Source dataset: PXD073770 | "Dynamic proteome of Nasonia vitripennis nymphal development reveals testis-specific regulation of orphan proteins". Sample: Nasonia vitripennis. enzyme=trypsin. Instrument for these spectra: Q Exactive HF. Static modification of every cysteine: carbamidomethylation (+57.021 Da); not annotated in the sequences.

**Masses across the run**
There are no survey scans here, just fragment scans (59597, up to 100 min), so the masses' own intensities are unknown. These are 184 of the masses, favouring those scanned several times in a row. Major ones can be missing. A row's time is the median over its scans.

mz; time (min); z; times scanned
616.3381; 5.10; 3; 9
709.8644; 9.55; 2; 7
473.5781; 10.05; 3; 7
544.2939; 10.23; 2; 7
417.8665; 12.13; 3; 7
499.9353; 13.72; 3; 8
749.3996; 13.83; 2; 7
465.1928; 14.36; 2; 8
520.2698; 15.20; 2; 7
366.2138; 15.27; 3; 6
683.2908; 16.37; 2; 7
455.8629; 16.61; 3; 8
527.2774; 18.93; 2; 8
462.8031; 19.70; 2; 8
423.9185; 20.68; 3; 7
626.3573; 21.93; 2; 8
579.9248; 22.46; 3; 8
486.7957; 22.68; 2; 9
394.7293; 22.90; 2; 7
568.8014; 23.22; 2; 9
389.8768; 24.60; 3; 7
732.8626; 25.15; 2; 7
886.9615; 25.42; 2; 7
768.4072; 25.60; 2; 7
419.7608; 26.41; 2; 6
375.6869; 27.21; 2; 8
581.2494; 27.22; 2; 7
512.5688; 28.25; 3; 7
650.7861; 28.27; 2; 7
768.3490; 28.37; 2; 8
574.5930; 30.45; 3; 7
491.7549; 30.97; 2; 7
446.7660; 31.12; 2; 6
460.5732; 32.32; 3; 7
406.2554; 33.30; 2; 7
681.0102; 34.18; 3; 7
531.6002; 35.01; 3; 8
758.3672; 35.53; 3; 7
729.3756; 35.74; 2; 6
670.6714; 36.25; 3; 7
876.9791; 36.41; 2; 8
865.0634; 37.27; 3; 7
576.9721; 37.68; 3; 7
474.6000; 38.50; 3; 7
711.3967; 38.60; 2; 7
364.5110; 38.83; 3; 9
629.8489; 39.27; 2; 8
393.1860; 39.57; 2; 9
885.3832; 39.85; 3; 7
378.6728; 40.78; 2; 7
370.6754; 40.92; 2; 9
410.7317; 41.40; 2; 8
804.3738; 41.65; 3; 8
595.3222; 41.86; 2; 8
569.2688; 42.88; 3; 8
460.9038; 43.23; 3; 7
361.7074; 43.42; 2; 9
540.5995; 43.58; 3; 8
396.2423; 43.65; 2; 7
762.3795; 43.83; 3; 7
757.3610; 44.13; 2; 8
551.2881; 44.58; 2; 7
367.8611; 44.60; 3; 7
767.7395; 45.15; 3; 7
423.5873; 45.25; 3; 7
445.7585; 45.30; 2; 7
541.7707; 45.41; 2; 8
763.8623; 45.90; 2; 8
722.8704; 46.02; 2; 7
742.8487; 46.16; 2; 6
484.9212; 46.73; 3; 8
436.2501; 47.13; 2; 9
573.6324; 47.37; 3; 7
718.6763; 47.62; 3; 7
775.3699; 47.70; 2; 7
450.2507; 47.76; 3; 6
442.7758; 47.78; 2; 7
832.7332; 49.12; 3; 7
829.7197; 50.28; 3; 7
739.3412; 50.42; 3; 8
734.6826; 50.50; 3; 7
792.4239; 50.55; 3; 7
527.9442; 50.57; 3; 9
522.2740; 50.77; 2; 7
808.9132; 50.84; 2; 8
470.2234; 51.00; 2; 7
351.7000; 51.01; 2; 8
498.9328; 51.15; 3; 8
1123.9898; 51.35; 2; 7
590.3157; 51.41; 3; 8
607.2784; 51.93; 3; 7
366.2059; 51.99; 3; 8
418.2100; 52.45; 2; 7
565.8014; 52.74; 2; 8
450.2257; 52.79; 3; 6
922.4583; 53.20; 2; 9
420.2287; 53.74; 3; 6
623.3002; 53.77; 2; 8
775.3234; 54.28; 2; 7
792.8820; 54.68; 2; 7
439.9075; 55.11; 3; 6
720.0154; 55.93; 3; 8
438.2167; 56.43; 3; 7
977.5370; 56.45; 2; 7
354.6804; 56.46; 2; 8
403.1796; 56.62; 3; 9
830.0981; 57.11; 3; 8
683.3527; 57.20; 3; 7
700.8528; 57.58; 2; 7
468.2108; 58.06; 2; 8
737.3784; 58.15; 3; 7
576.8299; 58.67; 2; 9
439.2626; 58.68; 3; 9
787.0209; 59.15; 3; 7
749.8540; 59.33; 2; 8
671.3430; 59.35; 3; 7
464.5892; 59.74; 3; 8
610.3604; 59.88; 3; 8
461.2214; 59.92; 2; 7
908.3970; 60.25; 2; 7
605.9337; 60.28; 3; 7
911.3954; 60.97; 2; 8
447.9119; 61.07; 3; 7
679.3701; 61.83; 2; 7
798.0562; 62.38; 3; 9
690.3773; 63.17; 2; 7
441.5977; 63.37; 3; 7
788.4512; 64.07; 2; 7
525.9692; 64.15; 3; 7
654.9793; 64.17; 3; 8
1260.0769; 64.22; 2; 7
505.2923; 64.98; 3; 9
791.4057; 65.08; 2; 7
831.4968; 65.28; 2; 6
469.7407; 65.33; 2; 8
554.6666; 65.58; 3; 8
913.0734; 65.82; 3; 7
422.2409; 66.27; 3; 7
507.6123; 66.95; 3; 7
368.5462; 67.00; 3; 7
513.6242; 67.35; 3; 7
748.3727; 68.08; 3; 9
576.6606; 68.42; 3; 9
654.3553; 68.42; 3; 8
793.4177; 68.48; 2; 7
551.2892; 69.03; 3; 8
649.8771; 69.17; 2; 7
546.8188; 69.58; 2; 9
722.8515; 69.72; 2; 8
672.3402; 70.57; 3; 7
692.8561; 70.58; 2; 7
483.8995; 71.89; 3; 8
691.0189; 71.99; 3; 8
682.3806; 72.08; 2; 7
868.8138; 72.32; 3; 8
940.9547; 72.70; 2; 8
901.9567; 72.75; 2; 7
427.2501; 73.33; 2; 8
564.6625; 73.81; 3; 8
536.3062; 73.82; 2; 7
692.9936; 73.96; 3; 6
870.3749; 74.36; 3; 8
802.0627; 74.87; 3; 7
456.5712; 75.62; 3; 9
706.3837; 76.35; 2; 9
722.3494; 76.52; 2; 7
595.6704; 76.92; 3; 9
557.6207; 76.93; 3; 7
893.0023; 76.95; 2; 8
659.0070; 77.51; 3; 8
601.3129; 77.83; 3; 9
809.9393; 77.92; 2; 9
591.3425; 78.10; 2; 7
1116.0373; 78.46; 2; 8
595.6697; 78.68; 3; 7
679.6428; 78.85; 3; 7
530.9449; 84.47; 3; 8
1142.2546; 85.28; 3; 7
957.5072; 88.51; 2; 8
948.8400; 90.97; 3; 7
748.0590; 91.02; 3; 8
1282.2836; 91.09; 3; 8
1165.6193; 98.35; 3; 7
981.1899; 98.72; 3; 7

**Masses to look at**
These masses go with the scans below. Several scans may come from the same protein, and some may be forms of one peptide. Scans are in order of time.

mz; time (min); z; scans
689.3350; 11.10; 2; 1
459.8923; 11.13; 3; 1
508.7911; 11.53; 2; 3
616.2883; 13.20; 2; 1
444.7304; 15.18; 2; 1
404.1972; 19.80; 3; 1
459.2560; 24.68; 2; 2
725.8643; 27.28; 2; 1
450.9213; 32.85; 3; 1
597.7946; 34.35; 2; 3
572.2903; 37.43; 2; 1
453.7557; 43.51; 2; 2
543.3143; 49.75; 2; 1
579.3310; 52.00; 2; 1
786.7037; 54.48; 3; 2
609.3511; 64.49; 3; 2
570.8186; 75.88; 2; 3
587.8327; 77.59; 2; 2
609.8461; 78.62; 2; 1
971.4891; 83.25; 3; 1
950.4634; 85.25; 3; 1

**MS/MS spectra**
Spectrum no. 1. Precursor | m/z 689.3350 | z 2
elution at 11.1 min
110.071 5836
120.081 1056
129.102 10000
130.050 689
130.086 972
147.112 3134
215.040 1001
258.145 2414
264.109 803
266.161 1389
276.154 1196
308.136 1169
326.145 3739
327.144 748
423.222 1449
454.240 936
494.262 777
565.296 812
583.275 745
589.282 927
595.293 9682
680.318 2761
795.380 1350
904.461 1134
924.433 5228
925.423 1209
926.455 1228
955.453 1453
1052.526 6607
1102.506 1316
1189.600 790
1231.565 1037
Peptide: STHKETEAAFEK
Reliability: high, 99%
Source protein: glutamate synthase (NADH) (A0A7M7QRP9)
Annotation: 129.102 y1-18, 595.293 y10^2, 1052.526 y9, 110.071 imm H, 924.433 y8, 326.145 b3, 147.112 y1, 680.318 parent-18^2, 258.145 y2-18, 955.453 b9, 423.222 y3, 266.161 internal HK, 795.380 y7, 1102.506 b10, 276.154 y2, 308.136 b3-18, 120.081 imm F, 1231.565 b11, 130.086 y1-17, 454.240 b4, 565.296 y5, 1189.600 y10, 494.262 y4, 583.275 b5

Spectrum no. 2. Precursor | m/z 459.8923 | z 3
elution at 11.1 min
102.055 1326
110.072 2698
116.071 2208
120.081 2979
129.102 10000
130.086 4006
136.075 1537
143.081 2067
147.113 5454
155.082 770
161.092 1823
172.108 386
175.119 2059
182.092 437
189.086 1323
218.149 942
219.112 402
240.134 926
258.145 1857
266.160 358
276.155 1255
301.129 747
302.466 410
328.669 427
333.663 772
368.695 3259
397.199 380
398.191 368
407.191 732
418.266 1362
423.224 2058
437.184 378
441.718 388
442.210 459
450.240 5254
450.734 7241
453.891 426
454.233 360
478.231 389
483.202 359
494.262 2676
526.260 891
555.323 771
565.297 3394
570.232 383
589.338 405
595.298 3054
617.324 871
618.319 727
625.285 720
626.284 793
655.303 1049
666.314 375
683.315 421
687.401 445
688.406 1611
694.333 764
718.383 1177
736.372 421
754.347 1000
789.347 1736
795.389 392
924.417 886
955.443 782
The same neutral mass as scan 1, in a different charge state and at about the same time. The peaks in common include that scan's y1, y2, y3, y4, y5, y7, y8 and y10^2.
Peptide: STHKETEAAFEK
Reliability: high, 99%
Source protein: glutamate synthase (NADH) (A0A7M7QRP9)
Annotation: 129.102 y1-18, 147.113 y1, 130.086 y1-17, 565.297 y5, 595.298 y10^2, 120.081 imm F, 110.072 imm H, 494.262 y4, 143.081 internal AA, 423.224 y3, 258.145 y2-18, 161.092 a2, 102.055 imm E, 189.086 b2, 276.155 y2, 924.417 y8, 955.443 b9, 333.663 b6-18^2, 694.333 y6, 407.191 b7^2, 453.891 parent-18^3, 219.112 b4-17^2, 795.389 y7, 478.231 b9^2, 397.199 y10^3, 666.314 b6-18, 398.191 y7^2, 454.233 b4, 266.160 internal HK

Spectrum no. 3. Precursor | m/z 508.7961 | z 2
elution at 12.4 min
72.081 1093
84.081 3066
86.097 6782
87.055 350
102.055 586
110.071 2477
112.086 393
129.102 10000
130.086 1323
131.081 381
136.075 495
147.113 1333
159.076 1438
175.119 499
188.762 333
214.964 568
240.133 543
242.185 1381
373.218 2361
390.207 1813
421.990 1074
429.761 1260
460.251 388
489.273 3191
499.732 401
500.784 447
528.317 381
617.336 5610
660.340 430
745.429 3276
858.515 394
Peptide: SAIKQVASGR
Reliability: high, 99%
Source protein: glutamate synthase (NADH) (A0A7M7QRP9)
Annotation: 86.097 imm L/I, 617.336 y6, 745.429 y7, 489.273 y5, 84.081 imm K-17, 373.218 y7^2, 390.207 y4, 159.076 b2, 242.185 internal IK, 429.761 y8^2, 72.081 imm V, 175.119 y1, 858.515 y8, 112.086 imm R-17, 528.317 b5, 131.081 a2

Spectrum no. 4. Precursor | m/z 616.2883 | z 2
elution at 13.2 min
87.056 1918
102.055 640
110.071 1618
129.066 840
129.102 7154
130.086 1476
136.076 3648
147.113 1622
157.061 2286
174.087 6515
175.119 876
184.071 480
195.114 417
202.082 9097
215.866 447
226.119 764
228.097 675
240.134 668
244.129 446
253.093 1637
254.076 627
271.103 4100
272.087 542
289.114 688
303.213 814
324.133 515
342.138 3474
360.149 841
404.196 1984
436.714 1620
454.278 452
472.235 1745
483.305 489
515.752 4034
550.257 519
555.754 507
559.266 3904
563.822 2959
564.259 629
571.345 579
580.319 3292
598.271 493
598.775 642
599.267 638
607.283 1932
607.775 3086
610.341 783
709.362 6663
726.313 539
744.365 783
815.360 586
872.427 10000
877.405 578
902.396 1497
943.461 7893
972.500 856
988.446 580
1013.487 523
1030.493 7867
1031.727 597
Peptide: NSSAYENYRK
Reliability: high, 99%
Source protein: glutamate synthase (NADH) (A0A7M7QRP9)
Annotation: 872.427 y6, 202.082 b2, 943.461 y7, 1030.493 y8, 129.102 y1-18, 709.362 y5, 174.087 a2, 271.103 b3-18, 515.752 y8^2, 559.266 y9^2, 136.076 imm Y, 342.138 b4-18, 580.319 y4, 607.775 parent-17^2, 607.283 parent-18^2, 87.056 a1, 472.235 y7^2, 147.113 y1, 436.714 y6^2, 130.086 y1-17, 360.149 b4, 303.213 y2, 289.114 b3, 102.055 imm E, 272.087 b3-17, 550.257 y9-18^2, 184.071 b2-18

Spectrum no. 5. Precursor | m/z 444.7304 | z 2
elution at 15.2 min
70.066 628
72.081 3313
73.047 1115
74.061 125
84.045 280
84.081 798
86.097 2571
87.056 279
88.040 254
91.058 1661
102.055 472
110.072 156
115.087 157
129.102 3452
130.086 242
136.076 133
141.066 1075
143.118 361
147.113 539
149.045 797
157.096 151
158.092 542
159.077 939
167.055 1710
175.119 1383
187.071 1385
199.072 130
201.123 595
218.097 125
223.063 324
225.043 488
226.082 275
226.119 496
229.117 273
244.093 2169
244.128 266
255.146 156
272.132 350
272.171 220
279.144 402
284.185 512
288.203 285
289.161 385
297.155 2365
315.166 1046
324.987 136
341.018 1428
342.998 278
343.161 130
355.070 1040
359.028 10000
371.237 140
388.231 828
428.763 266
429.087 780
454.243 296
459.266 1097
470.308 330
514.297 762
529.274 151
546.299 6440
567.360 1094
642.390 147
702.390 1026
Peptide: ADGVSAVNR
Reliability: high, 99%
Source protein: glutamate synthase (NADH) (A0A7M7QRP9)
Annotation: 546.299 y5, 72.081 imm V, 244.093 b3, 187.071 b2, 175.119 y1, 459.266 y4, 315.166 a4, 702.390 y7, 159.077 a2, 388.231 y3, 158.092 y1-17, 226.119 internal GVS-18, 289.161 y2, 272.132 y2-17, 87.056 imm N, 226.082 b3-18, 244.128 internal GVS, 88.040 imm D, 529.274 y5-17, 343.161 b4

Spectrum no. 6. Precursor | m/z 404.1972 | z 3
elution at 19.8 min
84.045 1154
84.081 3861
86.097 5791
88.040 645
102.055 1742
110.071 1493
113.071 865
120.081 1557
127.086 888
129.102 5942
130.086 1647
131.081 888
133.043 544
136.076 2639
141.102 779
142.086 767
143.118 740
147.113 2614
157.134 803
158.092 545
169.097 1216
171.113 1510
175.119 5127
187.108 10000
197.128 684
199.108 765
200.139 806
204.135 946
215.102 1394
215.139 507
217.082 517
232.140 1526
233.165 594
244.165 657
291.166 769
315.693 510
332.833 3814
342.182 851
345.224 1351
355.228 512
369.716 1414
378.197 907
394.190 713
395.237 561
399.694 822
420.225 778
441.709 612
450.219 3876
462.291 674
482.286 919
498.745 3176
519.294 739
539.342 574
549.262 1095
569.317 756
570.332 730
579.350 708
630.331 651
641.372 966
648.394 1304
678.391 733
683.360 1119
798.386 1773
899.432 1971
Peptide: DVPTDNSHIGR
Reliability: high, 99%
Source protein: glutamate synthase (NADH) (A0A7M7QRP9)
Annotation: 187.108 a2, 86.097 imm L/I, 175.119 y1, 450.219 y8^2, 332.833 y9^3, 498.745 y9^2, 899.432 y8, 798.386 y7, 232.140 y2, 171.113 internal IG, 110.071 imm H, 215.102 b2, 345.224 y3, 683.360 y6, 482.286 y4, 342.182 y6^2, 399.694 y7^2, 199.108 internal PT, 569.317 y5, 143.118 internal IG-28, 197.128 internal VP, 88.040 a1, 441.709 y8-17^2, 158.092 y1-17, 217.082 internal TD

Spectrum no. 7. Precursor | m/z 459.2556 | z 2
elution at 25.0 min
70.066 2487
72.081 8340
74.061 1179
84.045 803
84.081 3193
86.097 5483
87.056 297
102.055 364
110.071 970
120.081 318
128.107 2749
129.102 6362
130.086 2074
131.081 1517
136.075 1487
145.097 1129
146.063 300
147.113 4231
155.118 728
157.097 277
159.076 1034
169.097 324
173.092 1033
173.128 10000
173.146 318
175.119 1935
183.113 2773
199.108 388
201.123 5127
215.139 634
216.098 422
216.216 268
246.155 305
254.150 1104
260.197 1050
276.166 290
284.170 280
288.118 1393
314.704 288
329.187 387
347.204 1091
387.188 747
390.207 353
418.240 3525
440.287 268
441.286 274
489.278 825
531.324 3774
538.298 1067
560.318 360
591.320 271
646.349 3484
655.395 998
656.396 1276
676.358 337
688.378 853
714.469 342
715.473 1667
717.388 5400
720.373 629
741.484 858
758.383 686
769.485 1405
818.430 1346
Peptide: VTADIAATR
Reliability: high, 99%
Source protein: glutamate synthase (NADH) (A0A7M7QRP9)
Annotation: 173.128 a2, 72.081 imm V, 86.097 imm L/I, 717.388 y7, 201.123 b2, 531.324 y5, 418.240 y4, 646.349 y6, 183.113 b2-18, 175.119 y1, 288.118 internal TAD, 818.430 y8, 74.061 imm T, 145.097 internal TA-28, 254.150 b3-18, 347.204 y3, 173.092 internal TA, 387.188 b4, 276.166 y2

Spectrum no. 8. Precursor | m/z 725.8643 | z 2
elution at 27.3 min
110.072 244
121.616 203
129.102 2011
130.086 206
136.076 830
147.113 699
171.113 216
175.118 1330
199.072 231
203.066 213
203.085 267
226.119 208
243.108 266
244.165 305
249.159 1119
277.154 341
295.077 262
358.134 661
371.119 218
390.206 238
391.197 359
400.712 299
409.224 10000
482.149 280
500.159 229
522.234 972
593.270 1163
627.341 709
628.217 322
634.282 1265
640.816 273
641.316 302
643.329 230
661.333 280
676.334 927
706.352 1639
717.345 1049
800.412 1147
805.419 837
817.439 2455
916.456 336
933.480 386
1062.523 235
Peptide: YLNQDPQFNRR
Reliability: fairly high, 85%
Source protein: glutamate synthase (NADH) (A0A7M7QRP9)
Annotation: 409.224 y6^2, 817.439 y6, 175.118 y1, 634.282 b5, 800.412 y6-17, 249.159 a2, 717.345 parent-17^2, 136.076 imm Y, 358.134 internal NQD, 391.197 b3, 277.154 b2, 400.712 y6-17^2, 243.108 internal NQ, 643.329 internal PQFNR, 226.119 internal PQ
Likely also present: EGDSEQVLATCNK [z=2] - 147.113 y1, 522.234 y4, 593.270 y5, 706.352 y6, 805.419 y7, 933.480 y8, 1062.523 y9

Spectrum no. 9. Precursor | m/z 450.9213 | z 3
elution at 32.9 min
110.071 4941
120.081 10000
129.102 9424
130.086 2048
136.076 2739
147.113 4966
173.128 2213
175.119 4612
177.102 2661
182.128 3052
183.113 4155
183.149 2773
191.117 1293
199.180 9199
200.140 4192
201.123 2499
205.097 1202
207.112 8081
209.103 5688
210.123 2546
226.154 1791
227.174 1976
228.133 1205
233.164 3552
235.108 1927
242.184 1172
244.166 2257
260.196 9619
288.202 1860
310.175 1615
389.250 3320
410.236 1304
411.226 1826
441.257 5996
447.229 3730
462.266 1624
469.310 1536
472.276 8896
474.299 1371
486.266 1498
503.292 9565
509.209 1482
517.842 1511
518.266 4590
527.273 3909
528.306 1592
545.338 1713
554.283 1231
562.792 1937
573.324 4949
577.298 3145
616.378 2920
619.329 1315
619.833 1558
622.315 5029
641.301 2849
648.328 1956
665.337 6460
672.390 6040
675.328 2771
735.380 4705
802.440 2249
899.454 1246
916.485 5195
Peptide: LLAHNGEINTLR
Reliability: high, 99%
Source protein: glutamate synthase (NADH) (A0A7M7QRP9)
Annotation: 503.292 y4, 199.180 a2, 916.485 y8, 110.071 imm H, 735.380 b7, 175.119 y1, 518.266 y9-18^2, 527.273 y9^2, 389.250 y3, 616.378 y5, 802.440 y7, 227.174 b2, 562.792 y10^2, 288.202 y2, 619.833 y11^2 13C, 486.266 y4-17, 619.329 y11^2, 899.454 y8-17, 554.283 y10-17^2

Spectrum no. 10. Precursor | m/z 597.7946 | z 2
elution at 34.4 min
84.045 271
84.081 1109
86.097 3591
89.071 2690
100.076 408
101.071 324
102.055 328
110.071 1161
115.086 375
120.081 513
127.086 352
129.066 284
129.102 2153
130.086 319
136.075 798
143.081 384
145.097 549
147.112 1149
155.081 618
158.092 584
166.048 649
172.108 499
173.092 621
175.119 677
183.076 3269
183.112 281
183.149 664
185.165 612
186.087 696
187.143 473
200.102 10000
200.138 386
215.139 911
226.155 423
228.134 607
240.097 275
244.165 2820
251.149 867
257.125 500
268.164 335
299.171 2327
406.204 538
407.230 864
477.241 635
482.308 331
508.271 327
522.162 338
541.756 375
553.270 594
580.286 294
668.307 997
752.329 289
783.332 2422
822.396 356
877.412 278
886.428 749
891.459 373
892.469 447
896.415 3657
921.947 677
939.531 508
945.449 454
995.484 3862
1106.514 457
Peptide: AQVIDCTYPK
Reliability: high, 99%
Source protein: glutamate synthase (NADH) (A0A7M7QRP9)
Annotation: 200.102 b2, 995.484 y8, 896.415 y7, 86.097 imm L/I, 183.076 b2-17, 244.165 y2, 783.332 y6, 299.171 b3, 129.102 y1-18, 147.112 y1, 84.081 imm K-17, 668.307 y5, 407.230 y3, 136.075 imm Y, 228.134 internal QV, 553.270 y9-18^2, 172.108 a2, 1106.514 y9-17, 226.155 y2-18, 200.138 internal QV-28, 508.271 y4, 101.071 imm Q, 130.086 y1-17, 84.045 imm Q-17

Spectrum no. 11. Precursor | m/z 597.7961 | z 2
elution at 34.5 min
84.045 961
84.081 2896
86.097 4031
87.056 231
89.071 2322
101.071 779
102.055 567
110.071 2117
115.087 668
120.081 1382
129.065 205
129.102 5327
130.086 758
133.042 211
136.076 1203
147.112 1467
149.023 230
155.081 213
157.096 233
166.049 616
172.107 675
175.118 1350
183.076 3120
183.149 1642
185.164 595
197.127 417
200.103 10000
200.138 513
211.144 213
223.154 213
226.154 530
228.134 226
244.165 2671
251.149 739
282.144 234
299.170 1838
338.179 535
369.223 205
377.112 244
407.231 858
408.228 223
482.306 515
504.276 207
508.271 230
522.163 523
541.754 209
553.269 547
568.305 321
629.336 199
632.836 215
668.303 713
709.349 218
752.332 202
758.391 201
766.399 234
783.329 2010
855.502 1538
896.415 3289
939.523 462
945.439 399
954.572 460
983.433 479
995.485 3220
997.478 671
Same precursor as scan 10 and at about the same time. Recurring here: that scan's y1, y2, y3, y4, y5, y6, y7 and y8.
Peptide: AQVIDCTYPK
Reliability: high, 99%
Source protein: glutamate synthase (NADH) (A0A7M7QRP9)
Annotation: 200.103 b2, 129.102 y1-18, 86.097 imm L/I, 896.415 y7, 995.485 y8, 183.076 b2-17, 84.081 imm K-17, 244.165 y2, 783.329 y6, 299.170 b3, 147.112 y1, 136.076 imm Y, 84.045 imm Q-17, 407.231 y3, 101.071 imm Q, 130.086 y1-17, 668.303 y5, 172.107 a2, 553.269 y9-18^2, 226.154 y2-18, 200.138 internal QV-28, 377.112 internal DCT, 282.144 b3-17, 508.271 y4, 228.134 internal QV, 133.042 imm C(cam)

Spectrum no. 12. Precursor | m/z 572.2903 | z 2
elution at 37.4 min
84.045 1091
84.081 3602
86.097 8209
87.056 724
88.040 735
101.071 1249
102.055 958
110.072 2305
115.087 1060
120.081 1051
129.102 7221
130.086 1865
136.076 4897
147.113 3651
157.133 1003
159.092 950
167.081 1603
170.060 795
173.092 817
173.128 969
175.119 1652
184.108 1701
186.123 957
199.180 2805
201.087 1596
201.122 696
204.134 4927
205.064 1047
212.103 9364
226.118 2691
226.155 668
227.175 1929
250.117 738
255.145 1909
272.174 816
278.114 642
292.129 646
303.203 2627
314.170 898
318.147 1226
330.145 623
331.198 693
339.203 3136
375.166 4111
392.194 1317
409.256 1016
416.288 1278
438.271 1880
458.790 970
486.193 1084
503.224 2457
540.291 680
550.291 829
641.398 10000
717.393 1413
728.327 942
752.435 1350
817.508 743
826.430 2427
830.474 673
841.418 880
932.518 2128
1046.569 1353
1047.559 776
Peptide: M[+15.9949]GISTLQSYK
Reliability: fairly high, 90%
Source protein: glutamate synthase (NADH) (A0A7M7QRP9)
Annotation: 86.097 imm L/I, 129.102 y1-18, 136.076 imm Y, 147.113 y1, 84.081 imm K-17, 826.430 y7, 130.086 y1-17, 101.071 imm Q, 318.147 b3, 84.045 imm Q-17, 205.064 b2, 540.291 parent-64^2

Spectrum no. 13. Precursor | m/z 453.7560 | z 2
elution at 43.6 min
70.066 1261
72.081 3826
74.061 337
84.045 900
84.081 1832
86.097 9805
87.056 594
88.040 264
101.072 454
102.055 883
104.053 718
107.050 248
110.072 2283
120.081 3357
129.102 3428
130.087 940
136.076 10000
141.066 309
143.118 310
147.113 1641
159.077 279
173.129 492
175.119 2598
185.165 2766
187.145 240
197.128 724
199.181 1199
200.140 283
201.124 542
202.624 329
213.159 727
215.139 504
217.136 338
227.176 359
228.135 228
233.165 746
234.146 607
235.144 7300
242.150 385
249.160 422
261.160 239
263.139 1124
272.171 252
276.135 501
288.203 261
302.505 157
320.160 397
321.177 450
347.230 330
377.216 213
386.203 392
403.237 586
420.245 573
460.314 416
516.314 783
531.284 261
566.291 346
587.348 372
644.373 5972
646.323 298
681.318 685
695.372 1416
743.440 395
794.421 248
Peptide: YVGAILDR
Reliability: high, 99%
Source protein: glutamate synthase (NADH) (A0A7M7QRP9)
Annotation: 136.076 imm Y, 86.097 imm L/I, 235.144 a2, 644.373 y6, 72.081 imm V, 175.119 y1, 199.181 internal IL-28, 263.139 b2, 516.314 y4, 320.160 b3, 743.440 y7, 386.203 y3-17, 242.150 internal GAI, 587.348 y5, 227.176 internal IL, 88.040 imm D, 228.135 internal VGA

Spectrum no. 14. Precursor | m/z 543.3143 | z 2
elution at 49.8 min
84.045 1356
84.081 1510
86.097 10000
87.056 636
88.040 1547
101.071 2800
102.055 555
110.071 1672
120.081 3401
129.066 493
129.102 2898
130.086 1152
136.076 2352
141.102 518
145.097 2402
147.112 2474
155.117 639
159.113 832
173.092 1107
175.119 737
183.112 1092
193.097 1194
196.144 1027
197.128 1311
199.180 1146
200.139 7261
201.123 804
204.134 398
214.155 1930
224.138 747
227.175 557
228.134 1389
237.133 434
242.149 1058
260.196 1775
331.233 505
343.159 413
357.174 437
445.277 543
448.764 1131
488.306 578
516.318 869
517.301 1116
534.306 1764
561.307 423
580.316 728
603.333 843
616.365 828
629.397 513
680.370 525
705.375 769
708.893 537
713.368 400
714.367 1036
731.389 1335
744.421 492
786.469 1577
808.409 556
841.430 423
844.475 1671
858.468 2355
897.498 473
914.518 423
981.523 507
Peptide: QIIQDVELK
Reliability: high, 99%
Source protein: glutamate synthase (NADH) (A0A7M7QRP9)
Annotation: 86.097 imm L/I, 129.102 y1-18, 101.071 a1, 147.112 y1, 214.155 a2, 260.196 y2, 534.306 parent-18^2, 844.475 y7, 88.040 imm D, 84.081 imm K-17, 84.045 imm E-18, 731.389 y6, 130.086 y1-17, 242.149 b2, 714.367 y6-17, 603.333 y5, 224.138 b2-18, 488.306 y4, 808.409 b7-18, 102.055 imm E, 357.174 internal IQD, 343.159 internal QDV
Likely also present: NINDLAANIK [z=2] - 228.134 b2, 445.277 y4, 629.397 y6, 744.421 y7, 858.468 y8

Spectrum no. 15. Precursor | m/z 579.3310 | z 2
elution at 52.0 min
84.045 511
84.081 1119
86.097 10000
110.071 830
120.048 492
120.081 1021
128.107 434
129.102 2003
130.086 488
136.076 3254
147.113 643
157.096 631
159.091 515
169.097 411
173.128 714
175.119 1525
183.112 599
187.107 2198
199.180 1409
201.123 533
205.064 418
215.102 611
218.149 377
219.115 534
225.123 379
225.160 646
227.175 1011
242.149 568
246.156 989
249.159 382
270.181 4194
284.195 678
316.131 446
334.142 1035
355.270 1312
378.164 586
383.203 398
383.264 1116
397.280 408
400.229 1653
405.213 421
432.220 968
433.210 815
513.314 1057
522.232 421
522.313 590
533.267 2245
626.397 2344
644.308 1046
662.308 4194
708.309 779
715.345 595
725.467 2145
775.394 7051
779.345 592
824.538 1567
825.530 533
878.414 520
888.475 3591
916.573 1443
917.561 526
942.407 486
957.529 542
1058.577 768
Peptide: VGIILETGEAR
Reliability: high, 99%
Source protein: glutamate synthase (NADH) (A0A7M7QRP9)
Annotation: 86.097 imm L/I, 775.394 y7, 270.181 b3, 662.308 y6, 888.475 y8, 533.267 y5, 129.102 a2, 175.119 y1, 199.180 internal II-28, 355.270 a4, 383.264 b4, 227.175 internal II, 246.156 y2, 432.220 y4, 1058.577 y10, 284.195 internal GII, 157.096 b2, 84.045 imm E-18, 397.280 internal GIIL
Likely also present: VSM[+15.9949]VVLLPQR [z=2] - 187.107 b2, 334.142 b3, 400.229 y3, 433.210 b4, 513.314 y4, 626.397 y5, 725.467 y6, 824.538 y7

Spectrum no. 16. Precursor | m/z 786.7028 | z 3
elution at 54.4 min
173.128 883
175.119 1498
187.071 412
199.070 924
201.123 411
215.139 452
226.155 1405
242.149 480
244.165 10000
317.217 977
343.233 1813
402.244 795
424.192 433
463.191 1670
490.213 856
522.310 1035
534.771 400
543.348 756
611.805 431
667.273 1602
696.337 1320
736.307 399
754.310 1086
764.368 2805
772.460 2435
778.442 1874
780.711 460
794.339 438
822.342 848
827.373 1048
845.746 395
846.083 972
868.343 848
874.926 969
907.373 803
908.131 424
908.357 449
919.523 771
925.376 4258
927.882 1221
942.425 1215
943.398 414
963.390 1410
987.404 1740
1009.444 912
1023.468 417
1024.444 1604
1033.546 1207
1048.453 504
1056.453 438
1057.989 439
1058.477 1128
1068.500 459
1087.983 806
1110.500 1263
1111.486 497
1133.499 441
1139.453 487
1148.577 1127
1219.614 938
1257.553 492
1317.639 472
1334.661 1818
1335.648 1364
Peptide: NAHTGGESNGVDADNFTQSLVPK
Reliability: high, 99%
Source protein: glutamate synthase (NADH) (A0A7M7QRP9)
Annotation: 244.165 y2, 925.376 b10, 772.460 y7, 1334.661 y12, 343.233 y3, 463.191 b10^2, 1024.444 b11, 667.273 b7, 226.155 y2-18, 1148.577 y10, 754.310 b8, 1219.614 y11, 173.128 internal SL-28, 868.343 b9, 907.373 b10-18, 919.523 y8, 543.348 y5, 1139.453 b12, 1317.639 y12-17, 780.711 parent-18^3, 908.357 b10-17, 1057.989 b21^2, 424.192 b4, 943.398 b19-17^2, 187.071 internal GE, 201.123 internal SL, 736.307 b8-18

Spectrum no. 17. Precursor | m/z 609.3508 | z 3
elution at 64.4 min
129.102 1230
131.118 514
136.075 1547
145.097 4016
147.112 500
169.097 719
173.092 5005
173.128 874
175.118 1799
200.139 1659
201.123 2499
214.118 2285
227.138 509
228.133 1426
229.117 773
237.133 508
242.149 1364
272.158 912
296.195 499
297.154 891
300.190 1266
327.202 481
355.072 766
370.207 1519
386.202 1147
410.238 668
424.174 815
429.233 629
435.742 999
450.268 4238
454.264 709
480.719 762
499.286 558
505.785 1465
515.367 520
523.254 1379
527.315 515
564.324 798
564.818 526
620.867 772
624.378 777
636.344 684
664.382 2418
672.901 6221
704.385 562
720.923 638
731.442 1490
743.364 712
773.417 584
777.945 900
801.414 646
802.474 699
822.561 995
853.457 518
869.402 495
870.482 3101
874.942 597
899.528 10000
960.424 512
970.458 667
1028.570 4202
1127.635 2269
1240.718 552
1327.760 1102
Peptide: TAVNISLVEPASEIVKR
Reliability: high, 99%
Source protein: glutamate synthase (NADH) (A0A7M7QRP9)
Annotation: 899.528 y8, 173.092 b2, 450.268 y8^2, 1028.570 y9, 145.097 a2, 201.123 internal IS, 664.382 y12^2, 214.118 internal VN, 1127.635 y10, 175.118 y1, 200.139 internal NI-28, 731.442 y6, 505.785 y9-18^2, 228.133 internal NI, 300.190 internal SLV, 386.202 b4, 1327.760 y12, 272.158 b3, 777.945 y14^2, 173.128 internal IS-28, 564.324 y10^2, 229.117 internal VE, 620.867 y11^2, 169.097 internal PA, 802.474 y7, 720.923 y13^2, 429.233 internal SLVE, 499.286 b5, 1240.718 y11, 515.367 y4, 327.202 internal VNI

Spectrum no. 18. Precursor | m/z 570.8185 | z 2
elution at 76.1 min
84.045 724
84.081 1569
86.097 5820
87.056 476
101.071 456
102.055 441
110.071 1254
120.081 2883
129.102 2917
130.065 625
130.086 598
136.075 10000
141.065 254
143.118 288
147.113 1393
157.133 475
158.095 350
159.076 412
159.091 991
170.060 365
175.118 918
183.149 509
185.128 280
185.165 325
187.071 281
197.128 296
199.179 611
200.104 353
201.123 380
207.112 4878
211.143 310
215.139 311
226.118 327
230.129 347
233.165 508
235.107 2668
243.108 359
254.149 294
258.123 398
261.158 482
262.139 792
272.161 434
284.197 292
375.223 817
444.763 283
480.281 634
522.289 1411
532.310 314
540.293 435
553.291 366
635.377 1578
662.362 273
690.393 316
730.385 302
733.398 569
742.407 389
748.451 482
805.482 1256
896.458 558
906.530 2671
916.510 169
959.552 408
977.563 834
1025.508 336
Peptide: YATGILFLDK
Reliability: high, 99%
Source protein: glutamate synthase (NADH) (A0A7M7QRP9)
Annotation: 136.075 imm Y, 86.097 imm L/I, 207.112 a2, 129.102 y1-18, 120.081 imm F, 906.530 y8, 235.107 b2, 635.377 y5, 84.081 imm K-17, 522.289 y4, 147.113 y1, 805.482 y7, 977.563 y9, 375.223 y3, 262.139 y2, 480.281 y9-18^2, 130.086 y1-17, 233.165 internal LF-28, 261.158 internal LF, 748.451 y6, 272.161 internal TGI, 159.076 internal TG, 959.552 y9-18, 254.149 internal TGI-18, 284.197 internal GIL, 444.763 y8-18^2, 141.065 internal TG-18

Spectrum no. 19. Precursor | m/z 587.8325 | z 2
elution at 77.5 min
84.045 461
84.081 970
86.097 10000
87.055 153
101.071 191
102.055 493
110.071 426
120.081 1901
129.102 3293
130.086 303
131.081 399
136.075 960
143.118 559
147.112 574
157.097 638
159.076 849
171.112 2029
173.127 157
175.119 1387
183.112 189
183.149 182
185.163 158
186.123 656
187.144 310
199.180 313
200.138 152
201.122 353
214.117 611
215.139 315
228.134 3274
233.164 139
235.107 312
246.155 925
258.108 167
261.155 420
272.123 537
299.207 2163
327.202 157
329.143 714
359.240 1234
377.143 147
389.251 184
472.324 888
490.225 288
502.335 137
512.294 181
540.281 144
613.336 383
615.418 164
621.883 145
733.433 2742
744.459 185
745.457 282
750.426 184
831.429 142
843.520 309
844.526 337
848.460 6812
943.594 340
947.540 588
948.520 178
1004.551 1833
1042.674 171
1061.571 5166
Peptide: IGGVDFNILAR
Reliability: high, 99%
Source protein: glutamate synthase (NADH) (A0A7M7QRP9)
Annotation: 86.097 imm L/I, 848.460 y7, 1061.571 y10, 129.102 internal GV-28, 228.134 b3, 733.433 y6, 299.207 a4, 171.112 b2, 120.081 imm F, 1004.551 y9, 175.119 y1, 359.240 y3, 246.155 y2, 472.324 y4, 329.143 internal GGVD, 157.097 internal GV, 214.117 internal GGV, 143.118 a2, 272.123 internal GVD, 490.225 internal DFNI, 327.202 b4, 87.055 imm N, 200.138 a3, 377.143 internal DFN, 831.429 y7-17
Likely also present: TGTGEAAEVVVELIKNK [z=3] - 147.112 y1, 159.076 b2, 261.155 y2, 389.251 y3, 502.335 y4, 615.418 y5, 744.459 y6

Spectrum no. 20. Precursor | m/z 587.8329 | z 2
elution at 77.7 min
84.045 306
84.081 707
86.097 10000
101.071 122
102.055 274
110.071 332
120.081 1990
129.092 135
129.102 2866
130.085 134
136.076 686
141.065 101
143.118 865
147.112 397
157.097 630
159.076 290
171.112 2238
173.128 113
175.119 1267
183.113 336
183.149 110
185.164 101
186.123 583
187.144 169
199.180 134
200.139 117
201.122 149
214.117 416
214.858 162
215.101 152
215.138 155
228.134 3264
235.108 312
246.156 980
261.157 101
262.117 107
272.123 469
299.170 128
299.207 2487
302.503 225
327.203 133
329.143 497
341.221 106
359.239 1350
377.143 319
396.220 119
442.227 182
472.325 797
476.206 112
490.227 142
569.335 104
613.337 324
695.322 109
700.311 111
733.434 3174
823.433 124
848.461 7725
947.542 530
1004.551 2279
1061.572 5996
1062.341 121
Same precursor as scan 19 and at about the same time. Shared peaks include that scan's y1, y2, y3, y4, y6, y7, y9 and y10.
Peptide: IGGVDFNILAR
Reliability: high, 99%
Source protein: glutamate synthase (NADH) (A0A7M7QRP9)
Annotation: 86.097 imm L/I, 848.461 y7, 1061.572 y10, 228.134 b3, 733.434 y6, 129.102 internal GV-28, 299.207 a4, 1004.551 y9, 171.112 b2, 120.081 imm F, 359.239 y3, 175.119 y1, 246.156 y2, 143.118 a2, 472.325 y4, 157.097 internal GV, 329.143 internal GGVD, 272.123 internal GVD, 214.117 internal GGV, 377.143 internal DFN, 442.227 b5, 215.101 internal VD, 490.227 internal DFNI, 327.203 b4, 200.139 a3, 262.117 internal FN, 569.335 y5-17

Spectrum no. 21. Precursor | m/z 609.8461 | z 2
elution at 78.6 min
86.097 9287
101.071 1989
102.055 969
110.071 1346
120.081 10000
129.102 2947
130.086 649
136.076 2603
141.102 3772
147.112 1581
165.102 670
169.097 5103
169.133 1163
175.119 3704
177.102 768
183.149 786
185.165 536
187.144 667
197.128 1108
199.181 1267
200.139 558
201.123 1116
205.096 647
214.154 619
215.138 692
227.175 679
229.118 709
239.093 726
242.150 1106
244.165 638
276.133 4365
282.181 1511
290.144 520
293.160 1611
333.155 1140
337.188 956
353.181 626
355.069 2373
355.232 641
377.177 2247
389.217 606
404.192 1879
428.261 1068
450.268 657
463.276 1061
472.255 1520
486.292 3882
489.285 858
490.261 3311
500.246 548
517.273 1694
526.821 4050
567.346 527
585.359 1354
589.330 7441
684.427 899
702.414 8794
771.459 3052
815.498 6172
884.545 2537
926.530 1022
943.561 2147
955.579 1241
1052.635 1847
Peptide: AGFQLIVLSDR
Reliability: high, 99%
Source protein: glutamate synthase (NADH) (A0A7M7QRP9)
Annotation: 120.081 imm F, 86.097 imm L/I, 702.414 y6, 589.330 y5, 815.498 y7, 276.133 b3, 175.119 y1, 490.261 y4, 377.177 y3, 943.561 y8, 101.071 a2, 404.192 b4, 517.273 b5, 472.255 y4-18, 199.181 internal LI-28, 333.155 internal GFQ, 201.123 internal LS, 242.150 internal QL, 463.276 y8-18^2, 926.530 y8-17, 489.285 a5, 177.102 internal GF-28, 227.175 internal LI, 205.096 internal GF, 355.232 internal QLI, 214.154 internal QL-28, 389.217 internal FQL, 500.246 b5-17, 290.144 y2

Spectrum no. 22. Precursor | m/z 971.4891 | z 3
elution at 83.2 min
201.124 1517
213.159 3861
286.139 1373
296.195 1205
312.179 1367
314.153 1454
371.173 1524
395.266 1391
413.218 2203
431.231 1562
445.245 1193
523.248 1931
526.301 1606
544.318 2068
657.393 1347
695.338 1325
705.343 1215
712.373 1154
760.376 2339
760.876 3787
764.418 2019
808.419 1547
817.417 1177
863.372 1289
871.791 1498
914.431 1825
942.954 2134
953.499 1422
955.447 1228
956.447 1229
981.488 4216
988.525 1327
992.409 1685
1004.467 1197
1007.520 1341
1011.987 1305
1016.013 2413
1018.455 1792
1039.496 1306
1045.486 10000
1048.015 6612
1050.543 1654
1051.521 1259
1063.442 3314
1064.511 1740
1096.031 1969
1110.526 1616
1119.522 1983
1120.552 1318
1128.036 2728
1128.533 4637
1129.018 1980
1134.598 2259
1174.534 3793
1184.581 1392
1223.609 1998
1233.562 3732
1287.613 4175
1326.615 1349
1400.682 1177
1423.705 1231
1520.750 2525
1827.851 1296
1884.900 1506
Peptide: IVMSLLCPIGPESNILEPNEM[+15.9949]FVHR at M+1
Reliability: high, 99%
Source protein: glutamate synthase (NADH) (A0A7M7QRP9)
Annotation: 1045.486 y8, 1048.015 y18^2, 1128.533 y19^2 13C, 981.488 y8-64, 1287.613 y10, 213.159 b2, 1174.534 y9, 1128.036 y19^2, 1016.013 y18-64^2, 413.218 b4-18, 942.954 y16^2, 544.318 b5, 1223.609 y10-64, 1119.522 y19-17^2, 1096.031 y19-64^2, 523.248 y8^2, 914.431 y15^2, 1110.526 y9-64, 526.301 b5-18, 431.231 b4, 371.173 internal LCP, 201.124 internal SL, 1884.900 y16, 1184.581 y20^2, 312.179 y2, 657.393 b6, 1039.496 y18-17^2, 1827.851 y15, 705.343 y5, 445.245 internal MSLL, 817.417 b7, 1400.682 y11

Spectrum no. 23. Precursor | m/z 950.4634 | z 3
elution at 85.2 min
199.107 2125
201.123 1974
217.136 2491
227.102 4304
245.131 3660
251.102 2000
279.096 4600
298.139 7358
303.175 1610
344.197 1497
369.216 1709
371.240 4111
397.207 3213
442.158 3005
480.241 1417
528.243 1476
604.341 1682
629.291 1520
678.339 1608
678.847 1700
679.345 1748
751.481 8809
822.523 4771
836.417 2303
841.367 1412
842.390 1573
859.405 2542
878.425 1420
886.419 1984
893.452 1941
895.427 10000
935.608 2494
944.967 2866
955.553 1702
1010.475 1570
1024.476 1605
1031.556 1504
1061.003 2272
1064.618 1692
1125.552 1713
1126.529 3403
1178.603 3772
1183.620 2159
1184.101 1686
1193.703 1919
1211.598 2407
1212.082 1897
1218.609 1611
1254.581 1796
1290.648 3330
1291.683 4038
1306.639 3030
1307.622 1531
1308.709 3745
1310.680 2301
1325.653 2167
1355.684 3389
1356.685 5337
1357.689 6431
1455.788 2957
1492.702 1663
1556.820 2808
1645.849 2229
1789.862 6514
Peptide: SLPEAVMTMVPEAWQNDLTMATEKR at M+1
Reliability: high, 99%
Source protein: glutamate synthase (NADH) (A0A7M7QRP9)
Annotation: 895.427 y15^2, 298.139 internal PEA, 1789.862 y15, 1178.603 y10, 1126.529 y19^2, 397.207 internal PEAV, 1306.639 y11, 944.967 y16^2, 1211.598 y21^2, 836.417 y7, 1061.003 y18^2, 886.419 y15-18^2, 201.123 b2, 604.341 y5, 1492.702 y12, 1010.475 y17^2, 629.291 internal PEAVMT, 480.241 b5-18

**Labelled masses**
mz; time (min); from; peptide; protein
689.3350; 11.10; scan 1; STHKETEAAFEK; glutamate synthase (NADH) (A0A7M7QRP9)
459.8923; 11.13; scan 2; STHKETEAAFEK; glutamate synthase (NADH) (A0A7M7QRP9)
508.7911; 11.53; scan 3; SAIKQVASGR; glutamate synthase (NADH) (A0A7M7QRP9)
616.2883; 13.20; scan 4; NSSAYENYRK; glutamate synthase (NADH) (A0A7M7QRP9)
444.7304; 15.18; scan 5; ADGVSAVNR; glutamate synthase (NADH) (A0A7M7QRP9)
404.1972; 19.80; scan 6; DVPTDNSHIGR; glutamate synthase (NADH) (A0A7M7QRP9)
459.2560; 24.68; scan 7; VTADIAATR; glutamate synthase (NADH) (A0A7M7QRP9)
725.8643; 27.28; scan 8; YLNQDPQFNRR; glutamate synthase (NADH) (A0A7M7QRP9)
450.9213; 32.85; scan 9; LLAHNGEINTLR; glutamate synthase (NADH) (A0A7M7QRP9)
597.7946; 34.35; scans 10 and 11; AQVIDCTYPK; glutamate synthase (NADH) (A0A7M7QRP9)
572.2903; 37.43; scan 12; M[+15.9949]GISTLQSYK; glutamate synthase (NADH) (A0A7M7QRP9)
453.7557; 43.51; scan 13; YVGAILDR; glutamate synthase (NADH) (A0A7M7QRP9)
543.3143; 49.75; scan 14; QIIQDVELK; glutamate synthase (NADH) (A0A7M7QRP9)
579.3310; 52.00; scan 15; VGIILETGEAR; glutamate synthase (NADH) (A0A7M7QRP9)
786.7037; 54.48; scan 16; NAHTGGESNGVDADNFTQSLVPK; glutamate synthase (NADH) (A0A7M7QRP9)
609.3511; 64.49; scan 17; TAVNISLVEPASEIVKR; glutamate synthase (NADH) (A0A7M7QRP9)
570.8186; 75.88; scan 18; YATGILFLDK; glutamate synthase (NADH) (A0A7M7QRP9)
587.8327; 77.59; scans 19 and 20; IGGVDFNILAR; glutamate synthase (NADH) (A0A7M7QRP9)
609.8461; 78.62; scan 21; AGFQLIVLSDR; glutamate synthase (NADH) (A0A7M7QRP9)
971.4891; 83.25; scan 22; IVMSLLCPIGPESNILEPNEM[+15.9949]FVHR at M+1; glutamate synthase (NADH) (A0A7M7QRP9)
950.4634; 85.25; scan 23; SLPEAVMTMVPEAWQNDLTMATEKR at M+1; glutamate synthase (NADH) (A0A7M7QRP9)

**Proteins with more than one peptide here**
- Scans 1, 2, 3, 4, 5, 6, 7, 8, 9, 10, 11, 12, 13, 14, 15, 16, 17, 18, 19, 20, 21, 22 and 23: 20 peptides of glutamate synthase (NADH) (A0A7M7QRP9). These scans cover residues 97-118, 132-142, 247-258, 311-335, 361-368, 420-428, 453-475, 481-489, 564-588, 614-623, 647-657, 688-698, 760-769, 795-805, 858-867, 889-905, 947-967 and 1002-1010 of its 2075 residues.